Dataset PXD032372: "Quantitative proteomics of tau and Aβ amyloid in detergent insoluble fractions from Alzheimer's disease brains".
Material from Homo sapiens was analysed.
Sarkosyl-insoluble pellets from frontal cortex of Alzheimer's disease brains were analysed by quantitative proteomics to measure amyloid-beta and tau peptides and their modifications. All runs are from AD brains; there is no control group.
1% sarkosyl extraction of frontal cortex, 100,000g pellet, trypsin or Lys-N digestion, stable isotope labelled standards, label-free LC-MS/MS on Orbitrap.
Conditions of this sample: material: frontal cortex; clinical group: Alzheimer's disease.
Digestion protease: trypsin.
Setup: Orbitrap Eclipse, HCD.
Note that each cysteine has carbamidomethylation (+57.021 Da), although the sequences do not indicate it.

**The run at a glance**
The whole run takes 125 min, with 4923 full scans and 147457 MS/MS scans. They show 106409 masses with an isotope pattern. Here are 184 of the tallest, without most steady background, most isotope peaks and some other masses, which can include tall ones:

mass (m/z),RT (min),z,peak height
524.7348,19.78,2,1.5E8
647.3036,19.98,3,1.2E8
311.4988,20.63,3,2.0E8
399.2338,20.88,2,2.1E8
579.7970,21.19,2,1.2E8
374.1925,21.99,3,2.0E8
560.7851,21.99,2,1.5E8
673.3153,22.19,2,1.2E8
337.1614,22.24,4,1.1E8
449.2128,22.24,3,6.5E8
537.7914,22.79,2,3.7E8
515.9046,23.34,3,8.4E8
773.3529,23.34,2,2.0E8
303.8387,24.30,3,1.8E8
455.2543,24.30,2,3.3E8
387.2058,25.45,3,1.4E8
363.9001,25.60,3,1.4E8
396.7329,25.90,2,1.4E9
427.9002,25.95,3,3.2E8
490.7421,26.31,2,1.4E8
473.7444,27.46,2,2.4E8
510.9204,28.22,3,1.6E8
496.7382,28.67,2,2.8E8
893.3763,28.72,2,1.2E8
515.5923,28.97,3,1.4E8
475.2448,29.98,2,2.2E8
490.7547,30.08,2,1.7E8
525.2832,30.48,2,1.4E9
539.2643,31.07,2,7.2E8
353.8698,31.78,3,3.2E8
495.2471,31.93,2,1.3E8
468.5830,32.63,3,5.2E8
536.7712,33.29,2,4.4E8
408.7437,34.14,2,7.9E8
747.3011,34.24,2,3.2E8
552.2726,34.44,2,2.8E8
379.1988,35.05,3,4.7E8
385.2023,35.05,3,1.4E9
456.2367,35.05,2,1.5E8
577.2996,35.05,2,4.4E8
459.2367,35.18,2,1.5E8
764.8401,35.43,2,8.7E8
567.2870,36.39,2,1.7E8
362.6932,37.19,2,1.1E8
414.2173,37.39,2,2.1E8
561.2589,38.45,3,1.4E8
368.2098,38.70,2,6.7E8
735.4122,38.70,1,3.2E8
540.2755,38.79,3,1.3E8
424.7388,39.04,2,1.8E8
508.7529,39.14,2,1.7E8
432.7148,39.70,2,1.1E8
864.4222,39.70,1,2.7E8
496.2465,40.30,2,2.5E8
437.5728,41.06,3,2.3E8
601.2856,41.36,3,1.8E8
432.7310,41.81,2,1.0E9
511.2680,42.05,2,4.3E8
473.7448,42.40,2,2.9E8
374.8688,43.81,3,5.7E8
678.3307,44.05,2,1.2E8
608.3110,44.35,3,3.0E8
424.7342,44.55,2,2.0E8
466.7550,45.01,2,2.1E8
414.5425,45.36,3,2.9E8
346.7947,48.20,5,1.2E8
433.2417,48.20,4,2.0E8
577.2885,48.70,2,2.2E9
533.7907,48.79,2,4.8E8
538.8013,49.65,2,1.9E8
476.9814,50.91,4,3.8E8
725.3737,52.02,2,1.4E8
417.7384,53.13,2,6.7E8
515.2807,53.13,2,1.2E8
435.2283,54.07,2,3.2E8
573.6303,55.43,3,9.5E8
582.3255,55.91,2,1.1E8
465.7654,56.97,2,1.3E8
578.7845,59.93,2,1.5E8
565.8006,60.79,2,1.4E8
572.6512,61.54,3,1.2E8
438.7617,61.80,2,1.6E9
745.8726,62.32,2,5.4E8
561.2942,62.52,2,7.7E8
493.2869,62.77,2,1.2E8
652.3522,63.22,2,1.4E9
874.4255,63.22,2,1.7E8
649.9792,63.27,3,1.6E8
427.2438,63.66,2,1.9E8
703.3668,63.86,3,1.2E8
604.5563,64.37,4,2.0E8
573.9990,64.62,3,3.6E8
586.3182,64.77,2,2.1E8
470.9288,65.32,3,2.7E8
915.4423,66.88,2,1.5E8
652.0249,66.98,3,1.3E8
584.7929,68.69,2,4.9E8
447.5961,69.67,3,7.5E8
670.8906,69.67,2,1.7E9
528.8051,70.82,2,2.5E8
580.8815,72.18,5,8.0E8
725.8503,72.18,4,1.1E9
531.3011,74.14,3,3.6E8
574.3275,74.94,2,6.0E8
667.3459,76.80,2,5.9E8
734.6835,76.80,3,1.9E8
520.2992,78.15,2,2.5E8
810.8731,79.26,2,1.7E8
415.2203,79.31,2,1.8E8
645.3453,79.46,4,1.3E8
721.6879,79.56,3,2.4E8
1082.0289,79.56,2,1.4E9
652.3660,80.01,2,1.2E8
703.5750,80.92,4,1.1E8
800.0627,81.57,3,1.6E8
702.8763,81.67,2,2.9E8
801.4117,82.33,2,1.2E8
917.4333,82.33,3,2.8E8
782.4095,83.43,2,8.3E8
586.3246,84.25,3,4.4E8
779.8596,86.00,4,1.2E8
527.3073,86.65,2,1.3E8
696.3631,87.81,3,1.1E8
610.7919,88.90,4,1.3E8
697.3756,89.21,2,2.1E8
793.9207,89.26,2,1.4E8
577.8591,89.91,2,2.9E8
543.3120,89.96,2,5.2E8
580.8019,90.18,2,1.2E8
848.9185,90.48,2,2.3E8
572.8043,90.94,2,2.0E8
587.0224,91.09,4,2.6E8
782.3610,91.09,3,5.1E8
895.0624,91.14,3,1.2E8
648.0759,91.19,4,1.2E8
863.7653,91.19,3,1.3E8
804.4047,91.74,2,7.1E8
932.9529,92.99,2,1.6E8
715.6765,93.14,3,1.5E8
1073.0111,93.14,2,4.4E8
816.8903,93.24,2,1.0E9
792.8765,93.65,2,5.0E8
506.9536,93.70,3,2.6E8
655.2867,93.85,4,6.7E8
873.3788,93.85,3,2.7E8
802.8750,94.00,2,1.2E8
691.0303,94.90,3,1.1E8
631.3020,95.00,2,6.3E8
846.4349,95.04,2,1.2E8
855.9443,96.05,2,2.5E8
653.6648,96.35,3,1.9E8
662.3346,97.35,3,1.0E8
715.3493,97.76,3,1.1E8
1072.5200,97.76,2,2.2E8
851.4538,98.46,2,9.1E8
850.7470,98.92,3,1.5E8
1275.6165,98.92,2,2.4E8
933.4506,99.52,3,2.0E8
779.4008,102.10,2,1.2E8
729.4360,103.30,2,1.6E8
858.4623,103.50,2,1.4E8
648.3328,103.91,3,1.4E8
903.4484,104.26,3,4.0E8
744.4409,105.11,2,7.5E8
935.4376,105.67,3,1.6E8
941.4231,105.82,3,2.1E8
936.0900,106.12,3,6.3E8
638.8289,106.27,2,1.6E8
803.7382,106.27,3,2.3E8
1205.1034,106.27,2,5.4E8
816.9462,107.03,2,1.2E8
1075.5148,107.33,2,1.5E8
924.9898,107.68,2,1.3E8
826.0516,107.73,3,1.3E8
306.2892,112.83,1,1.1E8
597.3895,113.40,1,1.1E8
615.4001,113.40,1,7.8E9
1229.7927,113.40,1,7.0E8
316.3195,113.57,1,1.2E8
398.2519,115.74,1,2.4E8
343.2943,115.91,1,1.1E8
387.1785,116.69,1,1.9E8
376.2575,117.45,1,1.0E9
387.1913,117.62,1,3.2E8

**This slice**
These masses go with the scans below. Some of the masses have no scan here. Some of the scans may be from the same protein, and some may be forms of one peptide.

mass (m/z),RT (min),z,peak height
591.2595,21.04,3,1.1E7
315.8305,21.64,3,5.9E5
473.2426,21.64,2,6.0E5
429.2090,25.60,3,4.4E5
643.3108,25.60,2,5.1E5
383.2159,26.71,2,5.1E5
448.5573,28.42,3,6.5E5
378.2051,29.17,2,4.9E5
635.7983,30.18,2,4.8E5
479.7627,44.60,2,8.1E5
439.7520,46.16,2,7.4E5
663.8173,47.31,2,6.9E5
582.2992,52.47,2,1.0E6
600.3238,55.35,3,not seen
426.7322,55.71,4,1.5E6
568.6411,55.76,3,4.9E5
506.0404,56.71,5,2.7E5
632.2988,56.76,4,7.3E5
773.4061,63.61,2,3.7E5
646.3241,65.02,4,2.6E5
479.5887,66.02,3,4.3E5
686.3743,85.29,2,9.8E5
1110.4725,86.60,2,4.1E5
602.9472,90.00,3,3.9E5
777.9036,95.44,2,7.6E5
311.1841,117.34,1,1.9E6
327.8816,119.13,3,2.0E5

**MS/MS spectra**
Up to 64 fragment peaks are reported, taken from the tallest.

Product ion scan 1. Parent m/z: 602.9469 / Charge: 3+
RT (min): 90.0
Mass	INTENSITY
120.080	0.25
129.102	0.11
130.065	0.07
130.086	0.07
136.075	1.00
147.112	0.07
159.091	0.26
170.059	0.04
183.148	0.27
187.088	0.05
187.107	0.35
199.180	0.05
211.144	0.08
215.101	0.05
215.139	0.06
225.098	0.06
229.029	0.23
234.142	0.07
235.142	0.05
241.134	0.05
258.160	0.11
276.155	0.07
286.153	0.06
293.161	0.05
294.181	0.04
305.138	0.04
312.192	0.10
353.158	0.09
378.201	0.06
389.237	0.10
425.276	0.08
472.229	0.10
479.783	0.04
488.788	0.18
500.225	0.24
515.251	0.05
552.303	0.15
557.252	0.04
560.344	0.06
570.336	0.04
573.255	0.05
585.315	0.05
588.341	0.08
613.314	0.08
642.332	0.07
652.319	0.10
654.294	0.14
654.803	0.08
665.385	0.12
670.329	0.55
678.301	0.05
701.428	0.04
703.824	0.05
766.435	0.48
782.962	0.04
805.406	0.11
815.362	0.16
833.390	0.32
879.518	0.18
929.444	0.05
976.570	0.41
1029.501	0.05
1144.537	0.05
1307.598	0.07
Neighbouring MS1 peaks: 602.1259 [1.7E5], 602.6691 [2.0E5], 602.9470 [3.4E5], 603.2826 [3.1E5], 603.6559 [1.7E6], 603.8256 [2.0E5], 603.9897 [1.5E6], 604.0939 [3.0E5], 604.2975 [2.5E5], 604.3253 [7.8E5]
What it could be:
  DVWVYDTLHEEWSK - 99%
Protein: Ectoderm-neural cortex protein 1 (ENC1, O14682)
Interpreted peaks: 129.102 = y1-H2O+ | 130.086 = y1-NH3+ | 136.075 = Y immonium | 147.112 = y1+ | 159.091 = W immonium | 187.107 = a2+ | 215.101 = b2+ | 234.142 = y2+ | 515.251 = y8++ | 654.294 = y10++ | 678.301 = y5+ | 703.824 = y11++ | 815.362 = y6+ | 1029.501 = y8+ | 1144.537 = y9+ | 1307.598 = y10+
Probably co-isolated: HSQFIGYPITLYLEK [z=3] - 225.098 = b2+ | 276.155 = y2+ | 389.237 = y3+ | 500.225 = b4+ | 665.385 = y5+ | 670.329 = b6+ | 833.390 = b7+ | 879.518 = y7+ | 976.570 = y8+

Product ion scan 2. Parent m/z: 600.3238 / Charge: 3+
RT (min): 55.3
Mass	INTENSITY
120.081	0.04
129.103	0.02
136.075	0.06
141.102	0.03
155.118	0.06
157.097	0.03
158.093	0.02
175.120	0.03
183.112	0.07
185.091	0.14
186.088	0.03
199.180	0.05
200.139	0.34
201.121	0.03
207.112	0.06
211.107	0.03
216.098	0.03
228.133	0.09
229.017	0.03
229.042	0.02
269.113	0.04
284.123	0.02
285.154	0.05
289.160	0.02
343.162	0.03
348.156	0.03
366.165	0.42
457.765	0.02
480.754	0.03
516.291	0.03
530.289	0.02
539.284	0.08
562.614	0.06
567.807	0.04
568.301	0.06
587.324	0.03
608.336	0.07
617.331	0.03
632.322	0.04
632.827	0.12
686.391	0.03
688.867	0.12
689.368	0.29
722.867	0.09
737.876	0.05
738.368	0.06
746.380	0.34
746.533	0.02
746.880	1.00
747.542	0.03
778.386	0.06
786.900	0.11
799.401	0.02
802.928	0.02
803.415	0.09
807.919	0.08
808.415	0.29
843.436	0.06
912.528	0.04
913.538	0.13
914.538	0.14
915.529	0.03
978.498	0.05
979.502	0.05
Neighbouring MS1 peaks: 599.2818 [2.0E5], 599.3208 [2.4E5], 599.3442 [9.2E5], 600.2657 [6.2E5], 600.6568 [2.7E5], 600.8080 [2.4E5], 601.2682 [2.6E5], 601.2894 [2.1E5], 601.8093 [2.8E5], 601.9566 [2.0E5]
What it could be:
  ILQNDGVVTSLCARPR - 90%
Protein: Ectoderm-neural cortex protein 1 (ENC1, O14682)
Interpreted peaks: 158.093 = y1-NH3+ | 175.120 = y1+ | 199.180 = a2+ | 480.754 = y8++ | 530.289 = y9++ | 608.336 = y11++ | 722.867 = y13++ | 778.386 = y14-NH3++ | 786.900 = y14++ | 843.436 = y15++

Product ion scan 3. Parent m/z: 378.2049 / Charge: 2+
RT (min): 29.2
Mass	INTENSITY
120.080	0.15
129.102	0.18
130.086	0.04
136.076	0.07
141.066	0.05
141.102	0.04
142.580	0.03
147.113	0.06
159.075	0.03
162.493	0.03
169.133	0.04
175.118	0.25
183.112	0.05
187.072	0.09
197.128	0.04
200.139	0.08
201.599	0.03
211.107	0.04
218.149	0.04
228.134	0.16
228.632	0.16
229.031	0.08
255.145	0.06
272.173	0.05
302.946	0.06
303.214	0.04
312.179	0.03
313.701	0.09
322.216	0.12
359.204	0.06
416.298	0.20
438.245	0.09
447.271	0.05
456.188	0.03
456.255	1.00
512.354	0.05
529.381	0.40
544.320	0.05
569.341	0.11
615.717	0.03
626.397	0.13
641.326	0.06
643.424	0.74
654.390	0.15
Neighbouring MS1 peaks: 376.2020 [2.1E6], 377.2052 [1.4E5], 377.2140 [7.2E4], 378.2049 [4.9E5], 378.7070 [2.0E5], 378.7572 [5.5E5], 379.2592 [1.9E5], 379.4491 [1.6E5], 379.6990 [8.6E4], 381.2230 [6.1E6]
What it could be:
  ADIPSPR - 98%
Protein: Ectoderm-neural cortex protein 1 (ENC1, O14682) (or a close relative)
Interpreted peaks: 159.075 = a2+ | 175.118 = y1+ | 187.072 = b2+ | 228.632 = y4++ | 255.145 = y2-NH3+ | 272.173 = y2+ | 359.204 = y3+ | 438.245 = y4-H2O+ | 456.255 = y4+ | 569.341 = y5+

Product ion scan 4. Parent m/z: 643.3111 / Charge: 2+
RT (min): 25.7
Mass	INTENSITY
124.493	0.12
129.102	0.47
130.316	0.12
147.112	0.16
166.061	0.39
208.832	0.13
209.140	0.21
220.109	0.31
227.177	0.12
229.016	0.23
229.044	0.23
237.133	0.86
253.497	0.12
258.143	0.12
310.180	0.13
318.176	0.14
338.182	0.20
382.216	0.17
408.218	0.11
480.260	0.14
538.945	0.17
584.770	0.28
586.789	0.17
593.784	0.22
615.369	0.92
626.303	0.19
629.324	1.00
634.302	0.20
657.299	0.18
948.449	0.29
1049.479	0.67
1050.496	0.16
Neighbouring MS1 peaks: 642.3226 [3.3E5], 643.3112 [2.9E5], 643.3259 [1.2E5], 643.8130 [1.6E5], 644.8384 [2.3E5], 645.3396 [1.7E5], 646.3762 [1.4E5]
What it could be:
  VHTGFDPQEQK - 99%
Protein: Serine/threonine-protein kinase PAK 5 (PAK5, Q9P286)
Interpreted peaks: 129.102 = y1-H2O+ | 147.112 = y1+ | 209.140 = a2+ | 237.133 = b2+ | 258.143 = y2-NH3+ | 338.182 = b3+ | 584.770 = y10-H2O++ | 593.784 = y10++ | 629.324 = y5+ | 634.302 = parent-H2O++ | 657.299 = b6+ | 948.449 = y8+ | 1049.479 = y9+

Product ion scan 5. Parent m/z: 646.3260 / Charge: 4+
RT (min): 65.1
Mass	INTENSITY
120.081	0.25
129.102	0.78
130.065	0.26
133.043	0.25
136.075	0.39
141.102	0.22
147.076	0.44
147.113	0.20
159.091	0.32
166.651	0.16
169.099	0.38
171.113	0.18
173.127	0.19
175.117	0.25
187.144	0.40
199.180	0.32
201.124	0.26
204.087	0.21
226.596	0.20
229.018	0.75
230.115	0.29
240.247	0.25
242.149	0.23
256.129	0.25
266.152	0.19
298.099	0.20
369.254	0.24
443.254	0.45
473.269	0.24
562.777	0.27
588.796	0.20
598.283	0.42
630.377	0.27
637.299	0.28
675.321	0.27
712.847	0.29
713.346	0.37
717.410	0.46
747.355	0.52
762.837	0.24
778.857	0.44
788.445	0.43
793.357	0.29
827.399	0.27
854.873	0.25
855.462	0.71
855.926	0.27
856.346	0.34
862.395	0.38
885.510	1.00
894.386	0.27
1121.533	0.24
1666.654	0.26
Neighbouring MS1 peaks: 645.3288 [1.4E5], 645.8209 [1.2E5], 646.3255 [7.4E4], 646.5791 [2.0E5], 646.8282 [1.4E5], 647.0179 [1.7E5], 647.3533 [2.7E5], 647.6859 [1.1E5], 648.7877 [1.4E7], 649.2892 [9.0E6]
What it could be:
  HCLYVVGGHTAATGCLPASPSVSLK - 90%
Protein: Ectoderm-neural cortex protein 1 (ENC1, O14682)
Interpreted peaks: 129.102 = y1-H2O+ | 133.043 = C(cam) immonium | 136.075 = Y immonium | 147.113 = y1+ | 230.115 = ATG internal | 256.129 = PAS internal | 298.099 = b2+ | 443.254 = y9++ | 562.777 = b10++ | 598.283 = b11++ | 630.377 = y6+ | 675.321 = b13-H2O++ | 712.847 = b14++ | 713.346 = b14++ isotope | 717.410 = y7+ | 788.445 = y8+ | 885.510 = y9+

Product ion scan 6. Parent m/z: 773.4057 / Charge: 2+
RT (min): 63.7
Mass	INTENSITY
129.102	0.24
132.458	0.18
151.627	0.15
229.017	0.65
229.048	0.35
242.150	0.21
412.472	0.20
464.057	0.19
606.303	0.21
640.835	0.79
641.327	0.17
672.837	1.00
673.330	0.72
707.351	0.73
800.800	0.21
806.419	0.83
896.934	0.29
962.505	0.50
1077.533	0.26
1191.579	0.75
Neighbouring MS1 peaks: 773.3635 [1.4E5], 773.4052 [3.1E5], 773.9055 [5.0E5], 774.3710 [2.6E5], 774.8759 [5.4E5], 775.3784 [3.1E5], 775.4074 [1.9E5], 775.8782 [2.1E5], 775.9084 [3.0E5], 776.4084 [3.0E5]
What it could be:
  ILQNDGVVTSLCAR - 99%
Protein: Ectoderm-neural cortex protein 1 (ENC1, O14682)
Interpreted peaks: 606.303 = y5+ | 641.327 = b6+ | 707.351 = y6+ | 806.419 = y7+ | 962.505 = y9+ | 1077.533 = y10+ | 1191.579 = y11+

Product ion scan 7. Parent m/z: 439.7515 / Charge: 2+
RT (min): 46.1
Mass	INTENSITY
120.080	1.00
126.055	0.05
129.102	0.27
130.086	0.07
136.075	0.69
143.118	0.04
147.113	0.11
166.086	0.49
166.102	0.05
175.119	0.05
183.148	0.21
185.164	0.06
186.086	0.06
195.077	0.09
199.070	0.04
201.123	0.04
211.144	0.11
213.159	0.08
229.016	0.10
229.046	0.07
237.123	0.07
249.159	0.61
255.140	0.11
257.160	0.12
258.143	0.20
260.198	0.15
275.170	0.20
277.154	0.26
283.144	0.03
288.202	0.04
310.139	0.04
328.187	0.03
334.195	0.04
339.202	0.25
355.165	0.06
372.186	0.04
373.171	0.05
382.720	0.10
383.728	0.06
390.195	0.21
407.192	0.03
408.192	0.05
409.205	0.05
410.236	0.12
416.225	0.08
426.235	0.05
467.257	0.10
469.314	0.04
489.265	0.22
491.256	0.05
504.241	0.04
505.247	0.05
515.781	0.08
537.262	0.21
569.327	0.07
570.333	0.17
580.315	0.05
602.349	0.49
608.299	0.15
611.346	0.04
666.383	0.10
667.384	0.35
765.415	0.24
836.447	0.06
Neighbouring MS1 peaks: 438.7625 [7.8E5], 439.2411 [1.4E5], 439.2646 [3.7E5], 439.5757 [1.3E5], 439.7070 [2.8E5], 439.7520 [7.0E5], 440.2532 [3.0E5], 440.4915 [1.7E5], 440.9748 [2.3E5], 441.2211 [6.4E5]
What it could be:
  LYLVDQK - 99%
Protein: Ectoderm-neural cortex protein 1 (ENC1, O14682)
Interpreted peaks: 129.102 = y1-H2O+ | 130.086 = y1-NH3+ | 136.075 = Y immonium | 147.113 = y1+ | 249.159 = a2+ | 257.160 = y2-H2O+ | 258.143 = y2-NH3+ | 275.170 = y2+ | 277.154 = b2+ | 328.187 = LVD internal | 372.186 = y3-H2O+ | 373.171 = y3-NH3+ | 390.195 = y3+ | 489.265 = y4+ | 602.349 = y5+ | 765.415 = y6+

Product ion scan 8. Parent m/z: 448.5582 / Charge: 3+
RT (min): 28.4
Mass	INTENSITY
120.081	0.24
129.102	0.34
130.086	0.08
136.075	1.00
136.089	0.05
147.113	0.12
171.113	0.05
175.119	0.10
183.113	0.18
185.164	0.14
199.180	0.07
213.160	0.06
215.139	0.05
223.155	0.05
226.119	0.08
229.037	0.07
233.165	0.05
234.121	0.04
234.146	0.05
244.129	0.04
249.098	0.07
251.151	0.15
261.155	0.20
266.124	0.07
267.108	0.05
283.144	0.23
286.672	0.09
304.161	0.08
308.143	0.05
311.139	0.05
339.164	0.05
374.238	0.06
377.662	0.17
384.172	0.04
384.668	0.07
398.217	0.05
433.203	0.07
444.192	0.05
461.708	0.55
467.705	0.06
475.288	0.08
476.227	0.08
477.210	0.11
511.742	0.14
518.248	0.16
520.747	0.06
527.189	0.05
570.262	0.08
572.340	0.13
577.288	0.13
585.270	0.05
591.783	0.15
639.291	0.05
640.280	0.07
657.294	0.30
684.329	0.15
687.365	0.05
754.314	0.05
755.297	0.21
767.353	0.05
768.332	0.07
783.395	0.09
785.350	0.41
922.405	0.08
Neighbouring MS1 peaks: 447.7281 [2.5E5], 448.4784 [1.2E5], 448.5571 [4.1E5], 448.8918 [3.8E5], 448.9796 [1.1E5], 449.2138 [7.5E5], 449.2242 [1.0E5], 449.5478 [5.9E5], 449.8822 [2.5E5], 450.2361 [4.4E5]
What it could be:
  QVEHYDPTINK - 99%
Protein: Ectoderm-neural cortex protein 1 (ENC1, O14682)
Interpreted peaks: 129.102 = y1-H2O+ | 130.086 = y1-NH3+ | 136.075 = Y immonium | 147.113 = y1+ | 244.129 = y2-NH3+ | 261.155 = y2+ | 286.672 = y5++ | 339.164 = b3-H2O+ | 374.238 = y3+ | 377.662 = b6-H2O++ | 475.288 = y4+ | 476.227 = b4-H2O+ | 477.210 = b4-NH3+ | 572.340 = y5+ | 639.291 = b5-H2O+ | 640.280 = b5-NH3+ | 657.294 = b5+ | 687.365 = y6+ | 754.314 = b6-H2O+ | 755.297 = b6-NH3+
Probably co-isolated: YFLHQSHEER [z=3] - 175.119 = y1+ | 304.161 = y2+ | 311.139 = b2+ | 433.203 = y3+ | 570.262 = y4+ | 785.350 = y6+ | 922.405 = y7+

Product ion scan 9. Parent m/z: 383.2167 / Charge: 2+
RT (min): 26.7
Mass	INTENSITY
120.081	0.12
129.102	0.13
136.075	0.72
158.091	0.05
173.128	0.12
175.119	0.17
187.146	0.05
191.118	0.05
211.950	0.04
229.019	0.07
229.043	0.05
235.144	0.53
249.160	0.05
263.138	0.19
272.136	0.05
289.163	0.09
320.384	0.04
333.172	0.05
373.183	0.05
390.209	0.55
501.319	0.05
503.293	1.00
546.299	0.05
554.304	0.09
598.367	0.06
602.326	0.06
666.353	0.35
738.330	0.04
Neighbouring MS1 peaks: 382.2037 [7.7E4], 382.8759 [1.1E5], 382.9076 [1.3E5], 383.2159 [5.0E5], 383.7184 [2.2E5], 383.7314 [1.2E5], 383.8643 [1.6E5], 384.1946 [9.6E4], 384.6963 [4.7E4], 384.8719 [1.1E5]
What it could be:
  VYITGGR - 99%
Protein: Ectoderm-neural cortex protein 1 (ENC1, O14682)
Interpreted peaks: 136.075 = Y immonium | 158.091 = y1-NH3+ | 175.119 = y1+ | 235.144 = a2+ | 263.138 = b2+ | 272.136 = y3-NH3+ | 289.163 = y3+ | 373.183 = y4-NH3+ | 390.209 = y4+ | 503.293 = y5+ | 666.353 = y6+

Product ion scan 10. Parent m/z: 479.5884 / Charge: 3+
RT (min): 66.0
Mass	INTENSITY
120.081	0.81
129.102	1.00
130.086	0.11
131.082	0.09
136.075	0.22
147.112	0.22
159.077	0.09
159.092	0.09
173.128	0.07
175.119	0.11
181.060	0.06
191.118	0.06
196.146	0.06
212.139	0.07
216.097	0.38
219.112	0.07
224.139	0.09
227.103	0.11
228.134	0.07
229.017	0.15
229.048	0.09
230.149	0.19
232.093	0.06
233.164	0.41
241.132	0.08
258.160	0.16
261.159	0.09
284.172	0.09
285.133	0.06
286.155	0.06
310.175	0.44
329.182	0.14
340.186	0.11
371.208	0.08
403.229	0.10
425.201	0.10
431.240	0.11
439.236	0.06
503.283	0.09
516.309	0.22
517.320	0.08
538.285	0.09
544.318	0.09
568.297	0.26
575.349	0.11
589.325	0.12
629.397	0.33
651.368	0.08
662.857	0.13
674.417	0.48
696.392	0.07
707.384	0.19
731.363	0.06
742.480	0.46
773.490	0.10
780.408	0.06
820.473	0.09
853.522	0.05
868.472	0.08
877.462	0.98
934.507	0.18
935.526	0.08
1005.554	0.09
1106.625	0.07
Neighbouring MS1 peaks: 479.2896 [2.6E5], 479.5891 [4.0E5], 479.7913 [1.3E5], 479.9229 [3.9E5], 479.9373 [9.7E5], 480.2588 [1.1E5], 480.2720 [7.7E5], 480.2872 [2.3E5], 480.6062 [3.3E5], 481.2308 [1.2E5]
What it could be:
  ASSGSINIYLFHK - 99%
Protein: Ectoderm-neural cortex protein 1 (ENC1, O14682)
Interpreted peaks: 120.081 = F immonium | 129.102 = y1-H2O+ | 130.086 = y1-NH3+ | 131.082 = a2+ | 136.075 = Y immonium | 147.112 = y1+ | 159.077 = b2+ | 232.093 = SSG internal | 284.172 = y2+ | 431.240 = y3+ | 544.318 = y4+ | 707.384 = y5+ | 820.473 = y6+ | 934.507 = y7+
Probably co-isolated: SQLLILDR [z=2] - 175.119 = y1+ | 216.097 = b2+ | 329.182 = b3+ | 403.229 = y3+ | 516.309 = y4+ | 629.397 = y5+ | 742.480 = y6+

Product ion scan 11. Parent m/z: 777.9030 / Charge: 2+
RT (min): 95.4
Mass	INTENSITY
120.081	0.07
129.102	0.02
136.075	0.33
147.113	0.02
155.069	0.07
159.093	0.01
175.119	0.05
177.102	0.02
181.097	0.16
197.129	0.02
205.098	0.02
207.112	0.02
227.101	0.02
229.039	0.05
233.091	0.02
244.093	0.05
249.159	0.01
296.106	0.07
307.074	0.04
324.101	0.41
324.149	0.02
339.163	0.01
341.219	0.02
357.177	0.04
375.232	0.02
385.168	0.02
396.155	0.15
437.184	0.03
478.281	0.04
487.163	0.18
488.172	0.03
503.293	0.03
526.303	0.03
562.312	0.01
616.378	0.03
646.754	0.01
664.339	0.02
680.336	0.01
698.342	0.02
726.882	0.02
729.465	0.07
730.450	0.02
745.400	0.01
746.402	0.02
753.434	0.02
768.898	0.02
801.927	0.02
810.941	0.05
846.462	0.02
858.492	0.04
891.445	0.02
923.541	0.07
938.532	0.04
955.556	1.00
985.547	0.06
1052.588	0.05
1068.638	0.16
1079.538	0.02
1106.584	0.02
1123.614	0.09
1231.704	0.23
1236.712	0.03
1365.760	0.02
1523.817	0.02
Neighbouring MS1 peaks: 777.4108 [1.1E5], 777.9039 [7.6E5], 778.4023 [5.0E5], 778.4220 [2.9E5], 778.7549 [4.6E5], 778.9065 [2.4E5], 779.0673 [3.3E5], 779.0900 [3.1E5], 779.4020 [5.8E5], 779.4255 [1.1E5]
What it could be:
  YCYLPELLQTVR - 99%
Protein: Ectoderm-neural cortex protein 1 (ENC1, O14682)
Interpreted peaks: 136.075 = Y immonium | 175.119 = y1+ | 227.101 = PE internal | 296.106 = a2+ | 324.101 = b2+ | 375.232 = y3+ | 437.184 = CYL internal | 478.281 = y8++ | 487.163 = b3+ | 503.293 = y4+ | 526.303 = y9-NH3++ | 616.378 = y5+ | 729.465 = y6+ | 768.898 = parent-H2O++ | 938.532 = y8-NH3+ | 955.556 = y8+ | 1068.638 = y9+ | 1231.704 = y10+
Probably co-isolated: QDLLTAAPASEIAEGLNLHTIR [z=3] - 244.093 = b2+ | 357.177 = b3+ | 753.434 = y6+ | 923.541 = y8+ | 1052.588 = y9+ | 1123.614 = y10+ | 1236.712 = y11+ | 1523.817 = y14+

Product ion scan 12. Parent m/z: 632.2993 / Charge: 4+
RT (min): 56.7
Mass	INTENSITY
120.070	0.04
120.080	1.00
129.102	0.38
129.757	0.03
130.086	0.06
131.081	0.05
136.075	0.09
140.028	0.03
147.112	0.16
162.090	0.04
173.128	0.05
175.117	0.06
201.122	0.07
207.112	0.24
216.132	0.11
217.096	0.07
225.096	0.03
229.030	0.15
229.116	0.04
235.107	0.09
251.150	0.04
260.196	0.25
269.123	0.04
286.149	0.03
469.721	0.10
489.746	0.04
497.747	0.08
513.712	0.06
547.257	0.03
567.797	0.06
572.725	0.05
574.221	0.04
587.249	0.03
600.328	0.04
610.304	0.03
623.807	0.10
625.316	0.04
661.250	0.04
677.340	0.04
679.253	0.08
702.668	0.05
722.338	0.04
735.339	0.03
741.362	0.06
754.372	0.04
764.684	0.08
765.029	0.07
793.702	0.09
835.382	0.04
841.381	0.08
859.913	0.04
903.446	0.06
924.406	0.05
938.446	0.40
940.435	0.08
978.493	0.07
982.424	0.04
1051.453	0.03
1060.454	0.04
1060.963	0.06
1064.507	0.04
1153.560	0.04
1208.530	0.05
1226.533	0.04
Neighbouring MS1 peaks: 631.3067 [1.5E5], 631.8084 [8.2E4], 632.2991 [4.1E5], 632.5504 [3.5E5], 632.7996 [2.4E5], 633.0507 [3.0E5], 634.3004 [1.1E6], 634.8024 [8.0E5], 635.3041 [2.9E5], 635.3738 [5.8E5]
What it could be:
  FSADYHSHLDSLSKPSEYSDLK - 99%
Protein: Serine/threonine-protein kinase PAK 5 (PAK5, Q9P286)
Interpreted peaks: 120.080 = F immonium | 129.102 = y1-H2O+ | 130.086 = y1-NH3+ | 136.075 = Y immonium | 147.112 = y1+ | 173.128 = SL-CO internal | 201.122 = SL internal | 207.112 = a2+ | 216.132 = SK internal | 217.096 = b2-H2O+ | 225.096 = HS internal | 229.116 = LD internal | 235.107 = b2+ | 251.150 = HL internal | 260.196 = y2+ | 469.721 = y8++ | 587.249 = b10++ | 625.316 = y5+ | 677.340 = y12++ | 679.253 = PSEYSD internal | 702.668 = y18+++ | 754.372 = y6+ | 764.684 = y20+++ | 793.702 = y21+++ | 841.381 = y7+ | 859.913 = y15++ | 903.446 = y16++ | 938.446 = y8+ | 1153.560 = y10+

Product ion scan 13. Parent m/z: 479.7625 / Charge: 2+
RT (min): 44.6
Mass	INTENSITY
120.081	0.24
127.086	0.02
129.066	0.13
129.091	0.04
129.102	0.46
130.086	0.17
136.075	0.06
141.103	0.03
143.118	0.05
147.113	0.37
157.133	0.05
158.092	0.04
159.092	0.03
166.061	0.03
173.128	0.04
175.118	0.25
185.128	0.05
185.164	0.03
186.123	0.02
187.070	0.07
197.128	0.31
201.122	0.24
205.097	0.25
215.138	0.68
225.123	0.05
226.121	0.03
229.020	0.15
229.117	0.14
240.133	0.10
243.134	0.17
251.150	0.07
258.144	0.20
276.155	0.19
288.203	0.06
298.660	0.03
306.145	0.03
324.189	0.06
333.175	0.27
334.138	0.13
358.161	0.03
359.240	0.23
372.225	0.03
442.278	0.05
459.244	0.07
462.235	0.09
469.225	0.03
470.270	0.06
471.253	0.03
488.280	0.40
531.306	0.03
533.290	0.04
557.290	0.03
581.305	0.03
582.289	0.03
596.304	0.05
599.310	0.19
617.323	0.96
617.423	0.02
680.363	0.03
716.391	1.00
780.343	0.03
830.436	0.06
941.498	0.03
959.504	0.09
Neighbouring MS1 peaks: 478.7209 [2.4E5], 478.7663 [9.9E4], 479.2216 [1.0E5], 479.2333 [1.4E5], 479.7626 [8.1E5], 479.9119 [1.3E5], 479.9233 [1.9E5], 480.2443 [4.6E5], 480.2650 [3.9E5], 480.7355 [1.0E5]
What it could be:
  EIVEEAIR - 99%
Protein: Ectoderm-neural cortex protein 1 (ENC1, O14682)
Interpreted peaks: 157.133 = AI-CO internal | 158.092 = y1-NH3+ | 175.118 = y1+ | 185.128 = AI internal | 201.122 = VE-CO internal | 215.138 = a2+ | 225.123 = b2-H2O+ | 229.117 = VE internal | 243.134 = b2+ | 288.203 = y2+ | 324.189 = b3-H2O+ | 358.161 = VEE internal | 359.240 = y3+ | 470.270 = y4-H2O+ | 488.280 = y4+ | 599.310 = y5-H2O+ | 617.323 = y5+ | 716.391 = y6+

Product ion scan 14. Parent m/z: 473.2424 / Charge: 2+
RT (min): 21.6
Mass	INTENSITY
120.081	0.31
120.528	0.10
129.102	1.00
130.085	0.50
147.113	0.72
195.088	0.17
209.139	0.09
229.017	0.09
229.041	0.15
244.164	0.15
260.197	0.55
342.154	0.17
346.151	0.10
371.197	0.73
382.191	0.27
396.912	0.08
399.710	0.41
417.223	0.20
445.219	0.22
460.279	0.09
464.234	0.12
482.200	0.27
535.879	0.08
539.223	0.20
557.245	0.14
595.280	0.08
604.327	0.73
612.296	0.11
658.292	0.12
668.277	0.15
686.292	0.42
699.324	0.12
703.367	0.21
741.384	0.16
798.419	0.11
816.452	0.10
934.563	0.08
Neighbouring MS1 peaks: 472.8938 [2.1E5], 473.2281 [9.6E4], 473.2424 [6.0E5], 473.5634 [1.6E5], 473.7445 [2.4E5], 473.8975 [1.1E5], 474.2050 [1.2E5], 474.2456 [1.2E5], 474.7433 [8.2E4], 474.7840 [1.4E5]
What it could be:
  FGHGSAELK - 99%
Protein: Ectoderm-neural cortex protein 1 (ENC1, O14682)
Interpreted peaks: 120.081 = F immonium | 129.102 = y1-H2O+ | 130.085 = y1-NH3+ | 147.113 = y1+ | 195.088 = GH internal | 260.197 = y2+ | 342.154 = b3+ | 371.197 = y7++ | 399.710 = y8++ | 460.279 = y4+ | 464.234 = parent-H2O++ | 557.245 = b6+ | 604.327 = y6+ | 658.292 = a7+ | 668.277 = b7-H2O+ | 686.292 = b7+ | 741.384 = y7+ | 798.419 = y8+

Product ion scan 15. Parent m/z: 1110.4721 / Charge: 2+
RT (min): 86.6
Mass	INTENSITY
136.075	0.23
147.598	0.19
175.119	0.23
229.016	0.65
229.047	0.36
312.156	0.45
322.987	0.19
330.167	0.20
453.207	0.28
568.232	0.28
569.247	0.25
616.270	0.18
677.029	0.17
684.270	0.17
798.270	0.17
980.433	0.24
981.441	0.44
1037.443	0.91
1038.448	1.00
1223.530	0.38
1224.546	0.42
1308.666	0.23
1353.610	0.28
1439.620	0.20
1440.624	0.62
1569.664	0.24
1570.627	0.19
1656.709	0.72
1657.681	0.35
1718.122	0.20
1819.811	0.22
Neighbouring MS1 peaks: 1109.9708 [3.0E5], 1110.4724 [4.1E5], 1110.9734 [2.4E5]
What it could be:
  ESLAYSESEWGPSLDDYDR via the M+1 peak - 90%
Protein: Serine/threonine-protein kinase PAK 5 (PAK5, Q9P286)
Interpreted peaks: 136.075 = Y immonium | 175.119 = y1+ | 312.156 = b3-H2O+ | 330.167 = b3+ | 453.207 = y3+ | 568.232 = y4+ | 980.433 = y8+ | 981.441 = y8+ isotope | 1037.443 = y9+ | 1038.448 = y9+ isotope | 1223.530 = y10+ | 1439.620 = y12+ | 1440.624 = y12+ isotope

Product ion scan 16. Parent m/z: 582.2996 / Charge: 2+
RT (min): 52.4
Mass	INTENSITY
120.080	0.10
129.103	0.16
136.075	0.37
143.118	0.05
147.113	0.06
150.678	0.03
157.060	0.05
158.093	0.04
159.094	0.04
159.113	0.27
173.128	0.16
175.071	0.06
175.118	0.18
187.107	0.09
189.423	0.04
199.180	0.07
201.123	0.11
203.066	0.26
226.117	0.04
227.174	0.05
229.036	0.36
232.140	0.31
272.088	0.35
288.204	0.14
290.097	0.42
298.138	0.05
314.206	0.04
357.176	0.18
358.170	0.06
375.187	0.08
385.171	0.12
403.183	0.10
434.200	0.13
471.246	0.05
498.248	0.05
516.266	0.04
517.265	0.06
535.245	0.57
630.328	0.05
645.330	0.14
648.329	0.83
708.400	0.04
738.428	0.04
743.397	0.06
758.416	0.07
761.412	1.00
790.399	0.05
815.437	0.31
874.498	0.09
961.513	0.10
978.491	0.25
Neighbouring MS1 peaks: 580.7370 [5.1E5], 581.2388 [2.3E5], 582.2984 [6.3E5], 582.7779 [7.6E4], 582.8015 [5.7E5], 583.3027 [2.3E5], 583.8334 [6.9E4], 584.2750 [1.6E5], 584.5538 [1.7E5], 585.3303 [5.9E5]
What it could be:
  SDSILLTSDGR - 99%
Protein: Serine/threonine-protein kinase PAK 5 (PAK5, Q9P286)
Interpreted peaks: 158.093 = y1-NH3+ | 173.128 = SI-CO internal | 175.071 = a2+ | 175.118 = y1+ | 199.180 = IL-CO internal | 201.123 = SI internal | 203.066 = b2+ | 227.174 = IL internal | 232.140 = y2+ | 272.088 = b3-H2O+ | 290.097 = b3+ | 314.206 = SIL internal | 375.187 = a4+ | 385.171 = b4-H2O+ | 403.183 = b4+ | 434.200 = y4+ | 516.266 = b5+ | 535.245 = y5+ | 648.329 = y6+ | 743.397 = y7-H2O+ | 761.412 = y7+ | 874.498 = y8+

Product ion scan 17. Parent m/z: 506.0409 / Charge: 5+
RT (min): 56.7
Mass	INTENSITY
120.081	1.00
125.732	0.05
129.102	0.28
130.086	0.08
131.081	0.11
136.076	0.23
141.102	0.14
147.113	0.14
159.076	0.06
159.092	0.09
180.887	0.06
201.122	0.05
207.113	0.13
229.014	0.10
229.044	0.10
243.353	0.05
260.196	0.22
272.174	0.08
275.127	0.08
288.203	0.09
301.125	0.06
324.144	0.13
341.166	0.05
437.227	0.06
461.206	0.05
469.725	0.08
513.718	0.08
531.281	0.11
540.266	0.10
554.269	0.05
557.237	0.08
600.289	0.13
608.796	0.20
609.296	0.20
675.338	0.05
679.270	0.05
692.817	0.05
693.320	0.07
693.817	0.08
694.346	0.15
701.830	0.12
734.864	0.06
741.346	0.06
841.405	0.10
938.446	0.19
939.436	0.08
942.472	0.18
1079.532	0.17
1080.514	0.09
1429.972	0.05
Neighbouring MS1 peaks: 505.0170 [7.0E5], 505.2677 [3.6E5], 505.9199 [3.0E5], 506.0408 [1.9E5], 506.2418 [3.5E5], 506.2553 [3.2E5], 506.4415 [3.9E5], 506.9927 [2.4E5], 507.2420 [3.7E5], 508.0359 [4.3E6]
Same neutral mass as scan 12, at another charge and at about the same time. Recurring here: scan 12's y1+, y2+, y8+ and y8++.
What it could be:
  FSADYHSHLDSLSKPSEYSDLK - 60%
  other - 40%
Protein: Serine/threonine-protein kinase PAK 5 (PAK5, Q9P286), if the peptide is right
Interpreted peaks: 120.081 = F immonium | 129.102 = y1-H2O+ | 130.086 = y1-NH3+ | 136.076 = Y immonium | 147.113 = y1+ | 207.113 = a2+ | 260.196 = y2+ | 461.206 = y8-NH3++ | 469.725 = y8++ | 734.864 = y13++ | 841.405 = y7+ | 938.446 = y8+

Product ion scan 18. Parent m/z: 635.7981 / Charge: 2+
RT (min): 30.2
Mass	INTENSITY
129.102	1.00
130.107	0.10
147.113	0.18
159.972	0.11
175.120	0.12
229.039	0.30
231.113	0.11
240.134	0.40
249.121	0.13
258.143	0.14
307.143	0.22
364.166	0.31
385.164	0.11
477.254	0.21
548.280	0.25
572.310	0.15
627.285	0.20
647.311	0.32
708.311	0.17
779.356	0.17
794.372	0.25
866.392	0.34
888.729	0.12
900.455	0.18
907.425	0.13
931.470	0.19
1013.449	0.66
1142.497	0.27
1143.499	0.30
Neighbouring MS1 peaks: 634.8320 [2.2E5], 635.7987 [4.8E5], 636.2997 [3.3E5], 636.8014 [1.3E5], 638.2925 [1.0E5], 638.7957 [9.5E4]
What it could be:
  KEFSACAIGCK - 99%
Protein: Ectoderm-neural cortex protein 1 (ENC1, O14682)
Interpreted peaks: 129.102 = y1-H2O+ | 147.113 = y1+ | 240.134 = b2-H2O+ | 258.143 = b2+ | 307.143 = y2+ | 364.166 = y3+ | 477.254 = y4+ | 548.280 = y5+ | 627.285 = parent-NH3++ | 708.311 = y6+ | 779.356 = y7+ | 866.392 = y8+ | 907.425 = b8+ | 1013.449 = y9+ | 1142.497 = y10+ | 1143.499 = y10+ isotope

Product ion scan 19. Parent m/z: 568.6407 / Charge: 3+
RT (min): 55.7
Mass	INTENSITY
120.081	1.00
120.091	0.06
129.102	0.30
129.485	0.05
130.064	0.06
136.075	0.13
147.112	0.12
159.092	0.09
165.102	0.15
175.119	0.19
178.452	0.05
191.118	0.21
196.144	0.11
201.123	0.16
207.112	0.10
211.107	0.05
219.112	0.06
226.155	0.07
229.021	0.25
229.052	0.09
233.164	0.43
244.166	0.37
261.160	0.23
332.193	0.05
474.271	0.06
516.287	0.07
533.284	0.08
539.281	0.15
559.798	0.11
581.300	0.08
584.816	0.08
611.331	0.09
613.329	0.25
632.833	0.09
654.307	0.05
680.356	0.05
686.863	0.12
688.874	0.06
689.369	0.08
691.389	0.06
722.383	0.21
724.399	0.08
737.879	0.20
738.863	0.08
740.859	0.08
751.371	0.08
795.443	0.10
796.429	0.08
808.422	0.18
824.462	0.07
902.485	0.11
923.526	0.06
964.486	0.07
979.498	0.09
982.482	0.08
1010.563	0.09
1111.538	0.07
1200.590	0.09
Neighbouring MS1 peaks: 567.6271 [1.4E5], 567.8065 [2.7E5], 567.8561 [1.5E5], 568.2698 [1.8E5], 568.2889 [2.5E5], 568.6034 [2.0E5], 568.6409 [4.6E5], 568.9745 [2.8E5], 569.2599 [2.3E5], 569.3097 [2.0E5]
What it could be:
  LFAFGGTSVSHDKLPK - 99%
Protein: Ectoderm-neural cortex protein 1 (ENC1, O14682)
Interpreted peaks: 120.081 = F immonium | 129.102 = y1-H2O+ | 147.112 = y1+ | 191.118 = FA-CO internal | 219.112 = FA internal | 226.155 = y2-H2O+ | 233.164 = a2+ | 244.166 = y2+ | 261.160 = b2+ | 332.193 = b3+ | 584.816 = y11++ | 613.329 = y12++ | 686.863 = y13++ | 722.383 = y14++ | 824.462 = y7+ | 923.526 = y8+ | 1010.563 = y9+

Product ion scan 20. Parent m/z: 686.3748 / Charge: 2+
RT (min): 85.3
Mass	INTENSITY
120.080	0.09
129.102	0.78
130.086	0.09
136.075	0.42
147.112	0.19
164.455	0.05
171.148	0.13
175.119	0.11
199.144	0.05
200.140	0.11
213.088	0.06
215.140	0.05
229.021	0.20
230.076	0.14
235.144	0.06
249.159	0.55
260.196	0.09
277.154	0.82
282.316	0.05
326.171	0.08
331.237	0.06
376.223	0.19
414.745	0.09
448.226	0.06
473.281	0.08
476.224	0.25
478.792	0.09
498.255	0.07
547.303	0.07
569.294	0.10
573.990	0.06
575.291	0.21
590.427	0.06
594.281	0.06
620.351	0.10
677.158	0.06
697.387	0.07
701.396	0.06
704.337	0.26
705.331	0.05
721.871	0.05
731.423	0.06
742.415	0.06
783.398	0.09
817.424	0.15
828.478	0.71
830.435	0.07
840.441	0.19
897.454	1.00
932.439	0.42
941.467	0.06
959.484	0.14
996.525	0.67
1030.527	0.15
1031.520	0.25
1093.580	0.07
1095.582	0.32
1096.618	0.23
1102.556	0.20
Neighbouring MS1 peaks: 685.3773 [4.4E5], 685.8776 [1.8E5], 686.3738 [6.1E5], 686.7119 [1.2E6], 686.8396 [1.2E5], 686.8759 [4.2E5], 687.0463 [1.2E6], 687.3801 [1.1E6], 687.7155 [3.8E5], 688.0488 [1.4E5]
What it could be:
  LYVVGGYFGIQR - 99%
Protein: Ectoderm-neural cortex protein 1 (ENC1, O14682)
Interpreted peaks: 120.080 = F immonium | 136.075 = Y immonium | 171.148 = VV-CO internal | 175.119 = y1+ | 199.144 = VV internal | 249.159 = a2+ | 277.154 = b2+ | 376.223 = b3+ | 473.281 = y4+ | 620.351 = y5+ | 840.441 = y7+ | 897.454 = y8+ | 996.525 = y9+ | 1095.582 = y10+

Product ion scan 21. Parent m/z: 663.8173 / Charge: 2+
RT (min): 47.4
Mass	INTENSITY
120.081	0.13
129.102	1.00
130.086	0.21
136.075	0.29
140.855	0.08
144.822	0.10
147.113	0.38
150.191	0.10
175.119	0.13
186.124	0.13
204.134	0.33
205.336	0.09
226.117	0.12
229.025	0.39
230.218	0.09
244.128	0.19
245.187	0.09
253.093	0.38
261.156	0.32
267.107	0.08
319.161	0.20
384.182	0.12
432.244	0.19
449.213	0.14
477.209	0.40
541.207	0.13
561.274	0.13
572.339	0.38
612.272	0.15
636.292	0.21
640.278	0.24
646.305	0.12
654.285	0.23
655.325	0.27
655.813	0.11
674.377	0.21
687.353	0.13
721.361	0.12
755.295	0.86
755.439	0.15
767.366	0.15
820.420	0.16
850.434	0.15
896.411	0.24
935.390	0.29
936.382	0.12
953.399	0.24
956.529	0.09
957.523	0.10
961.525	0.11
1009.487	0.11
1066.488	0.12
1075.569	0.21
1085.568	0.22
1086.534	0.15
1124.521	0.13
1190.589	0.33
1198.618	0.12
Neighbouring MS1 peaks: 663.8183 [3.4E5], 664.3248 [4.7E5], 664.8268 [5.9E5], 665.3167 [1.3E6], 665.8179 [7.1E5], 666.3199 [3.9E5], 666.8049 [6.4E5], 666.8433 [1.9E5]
Against scan 8, the neutral mass is about 17.03 Da lighter. The peaks in common include that scan's y1+, y2+ and y5+.
What it could be:
  [Gln->pyro-Glu]-QVEHYDPTINK - 99%
Protein: Ectoderm-neural cortex protein 1 (ENC1, O14682)
Interpreted peaks: 129.102 = y1-H2O+ | 130.086 = y1-NH3+ | 136.075 = Y immonium | 147.113 = y1+ | 244.128 = y2-NH3+ | 261.156 = y2+ | 449.213 = a4+ | 477.209 = b4+ | 572.339 = y5+ | 640.278 = b5+ | 755.295 = b6+ | 850.434 = y7+ | 935.390 = b8-H2O+ | 936.382 = b8-NH3+ | 953.399 = b8+ | 1066.488 = b9+
Probably co-isolated: HDNSSILELDGK [z=2] - 204.134 = y2+ | 253.093 = b2+ | 319.161 = y3+ | 432.244 = y4+ | 654.285 = b6+ | 767.366 = b7+ | 896.411 = b8+ | 961.525 = y9+ | 1075.569 = y10+ | 1124.521 = b10+ | 1190.589 = y11+

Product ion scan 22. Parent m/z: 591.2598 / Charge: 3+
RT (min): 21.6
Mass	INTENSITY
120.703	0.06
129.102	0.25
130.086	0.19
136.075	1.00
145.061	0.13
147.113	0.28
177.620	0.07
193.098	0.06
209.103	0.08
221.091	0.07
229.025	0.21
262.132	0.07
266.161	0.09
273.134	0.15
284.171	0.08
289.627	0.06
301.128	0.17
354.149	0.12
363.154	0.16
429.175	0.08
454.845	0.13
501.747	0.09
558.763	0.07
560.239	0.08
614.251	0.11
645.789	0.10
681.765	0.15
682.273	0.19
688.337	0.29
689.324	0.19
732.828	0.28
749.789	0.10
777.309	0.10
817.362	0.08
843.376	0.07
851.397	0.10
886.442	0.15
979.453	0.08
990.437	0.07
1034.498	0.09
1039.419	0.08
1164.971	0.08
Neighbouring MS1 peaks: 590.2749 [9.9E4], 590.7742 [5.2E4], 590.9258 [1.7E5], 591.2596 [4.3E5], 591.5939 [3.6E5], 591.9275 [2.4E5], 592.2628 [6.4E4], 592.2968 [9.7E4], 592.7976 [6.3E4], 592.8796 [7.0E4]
What it could be:
  SGYSSSSHQYPSGYHK - 99%
Protein: Serine/threonine-protein kinase PAK 5 (PAK5, Q9P286)
Interpreted peaks: 129.102 = y1-H2O+ | 130.086 = y1-NH3+ | 136.075 = Y immonium | 145.061 = b2+ | 147.113 = y1+ | 193.098 = GY-CO internal | 221.091 = GY internal | 266.161 = y2-H2O+ | 273.134 = YH-CO internal | 284.171 = y2+ | 301.128 = YH internal | 558.763 = y9++ | 645.789 = y11++ | 688.337 = y6+ | 689.324 = y12++ | 732.828 = y13++ | 851.397 = y7+ | 979.453 = y8+

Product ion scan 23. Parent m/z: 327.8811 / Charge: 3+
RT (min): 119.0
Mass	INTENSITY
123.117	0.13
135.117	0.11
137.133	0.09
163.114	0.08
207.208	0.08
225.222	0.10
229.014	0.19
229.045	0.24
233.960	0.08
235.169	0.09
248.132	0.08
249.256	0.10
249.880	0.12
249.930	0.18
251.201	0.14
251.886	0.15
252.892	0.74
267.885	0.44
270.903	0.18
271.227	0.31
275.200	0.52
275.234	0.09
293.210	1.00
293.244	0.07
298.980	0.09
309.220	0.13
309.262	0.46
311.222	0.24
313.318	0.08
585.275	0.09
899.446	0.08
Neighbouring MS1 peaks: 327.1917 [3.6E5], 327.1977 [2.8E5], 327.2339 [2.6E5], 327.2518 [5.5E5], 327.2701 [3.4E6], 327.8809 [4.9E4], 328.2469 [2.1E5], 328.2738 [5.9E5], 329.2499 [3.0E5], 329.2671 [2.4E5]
What it could be: no confident match

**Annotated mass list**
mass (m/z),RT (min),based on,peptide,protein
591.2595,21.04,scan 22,SGYSSSSHQYPSGYHK,PAK5
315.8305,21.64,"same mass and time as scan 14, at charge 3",FGHGSAELK,ENC1
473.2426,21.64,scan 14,FGHGSAELK,ENC1
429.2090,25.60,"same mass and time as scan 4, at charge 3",VHTGFDPQEQK,PAK5
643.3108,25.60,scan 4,VHTGFDPQEQK,PAK5
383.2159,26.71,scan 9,VYITGGR,ENC1
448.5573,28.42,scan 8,QVEHYDPTINK,ENC1
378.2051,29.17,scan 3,ADIPSPR,ENC1 (or a close relative)
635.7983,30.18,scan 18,KEFSACAIGCK,ENC1
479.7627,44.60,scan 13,EIVEEAIR,ENC1
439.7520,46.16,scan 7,LYLVDQK,ENC1
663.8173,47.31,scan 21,[Gln->pyro-Glu]-QVEHYDPTINK,ENC1
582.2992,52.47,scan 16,SDSILLTSDGR,PAK5
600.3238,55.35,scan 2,ILQNDGVVTSLCARPR,ENC1
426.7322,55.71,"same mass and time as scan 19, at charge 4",LFAFGGTSVSHDKLPK,ENC1
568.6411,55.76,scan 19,LFAFGGTSVSHDKLPK,ENC1
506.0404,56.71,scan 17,FSADYHSHLDSLSKPSEYSDLK (uncertain),"PAK5, if the peptide is right"
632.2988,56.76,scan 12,FSADYHSHLDSLSKPSEYSDLK,PAK5
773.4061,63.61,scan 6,ILQNDGVVTSLCAR,ENC1
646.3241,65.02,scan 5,HCLYVVGGHTAATGCLPASPSVSLK,ENC1
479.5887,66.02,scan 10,ASSGSINIYLFHK,ENC1
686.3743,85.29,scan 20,LYVVGGYFGIQR,ENC1
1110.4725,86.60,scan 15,ESLAYSESEWGPSLDDYDR via the M+1 peak,PAK5
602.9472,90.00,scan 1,DVWVYDTLHEEWSK,ENC1
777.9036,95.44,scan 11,YCYLPELLQTVR,ENC1
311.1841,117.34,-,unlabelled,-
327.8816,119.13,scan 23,unlabelled,-

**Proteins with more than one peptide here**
- Scans 1, 2, 3, 5, 6, 7, 8, 9, 10, 11, 13, 14, 18, 19, 20 and 21: 15 peptides of Ectoderm-neural cortex protein 1 (ENC1, O14682). These scans cover residues 13-25, 226-237, 264-271, 276-291, 310-316, 324-348, 357-370, 379-423, 446-461 and 540-551 of its 589 residues. 1 of the peptides could also come from a close relative.
- Scans 4, 12, 15, 16 and 22: 5 peptides of Serine/threonine-protein kinase PAK 5 (PAK5, Q9P286). These scans cover residues 21-31, 195-216, 248-266, 364-379 and 571-581 of its 719 residues. Scan 17 may belong here too.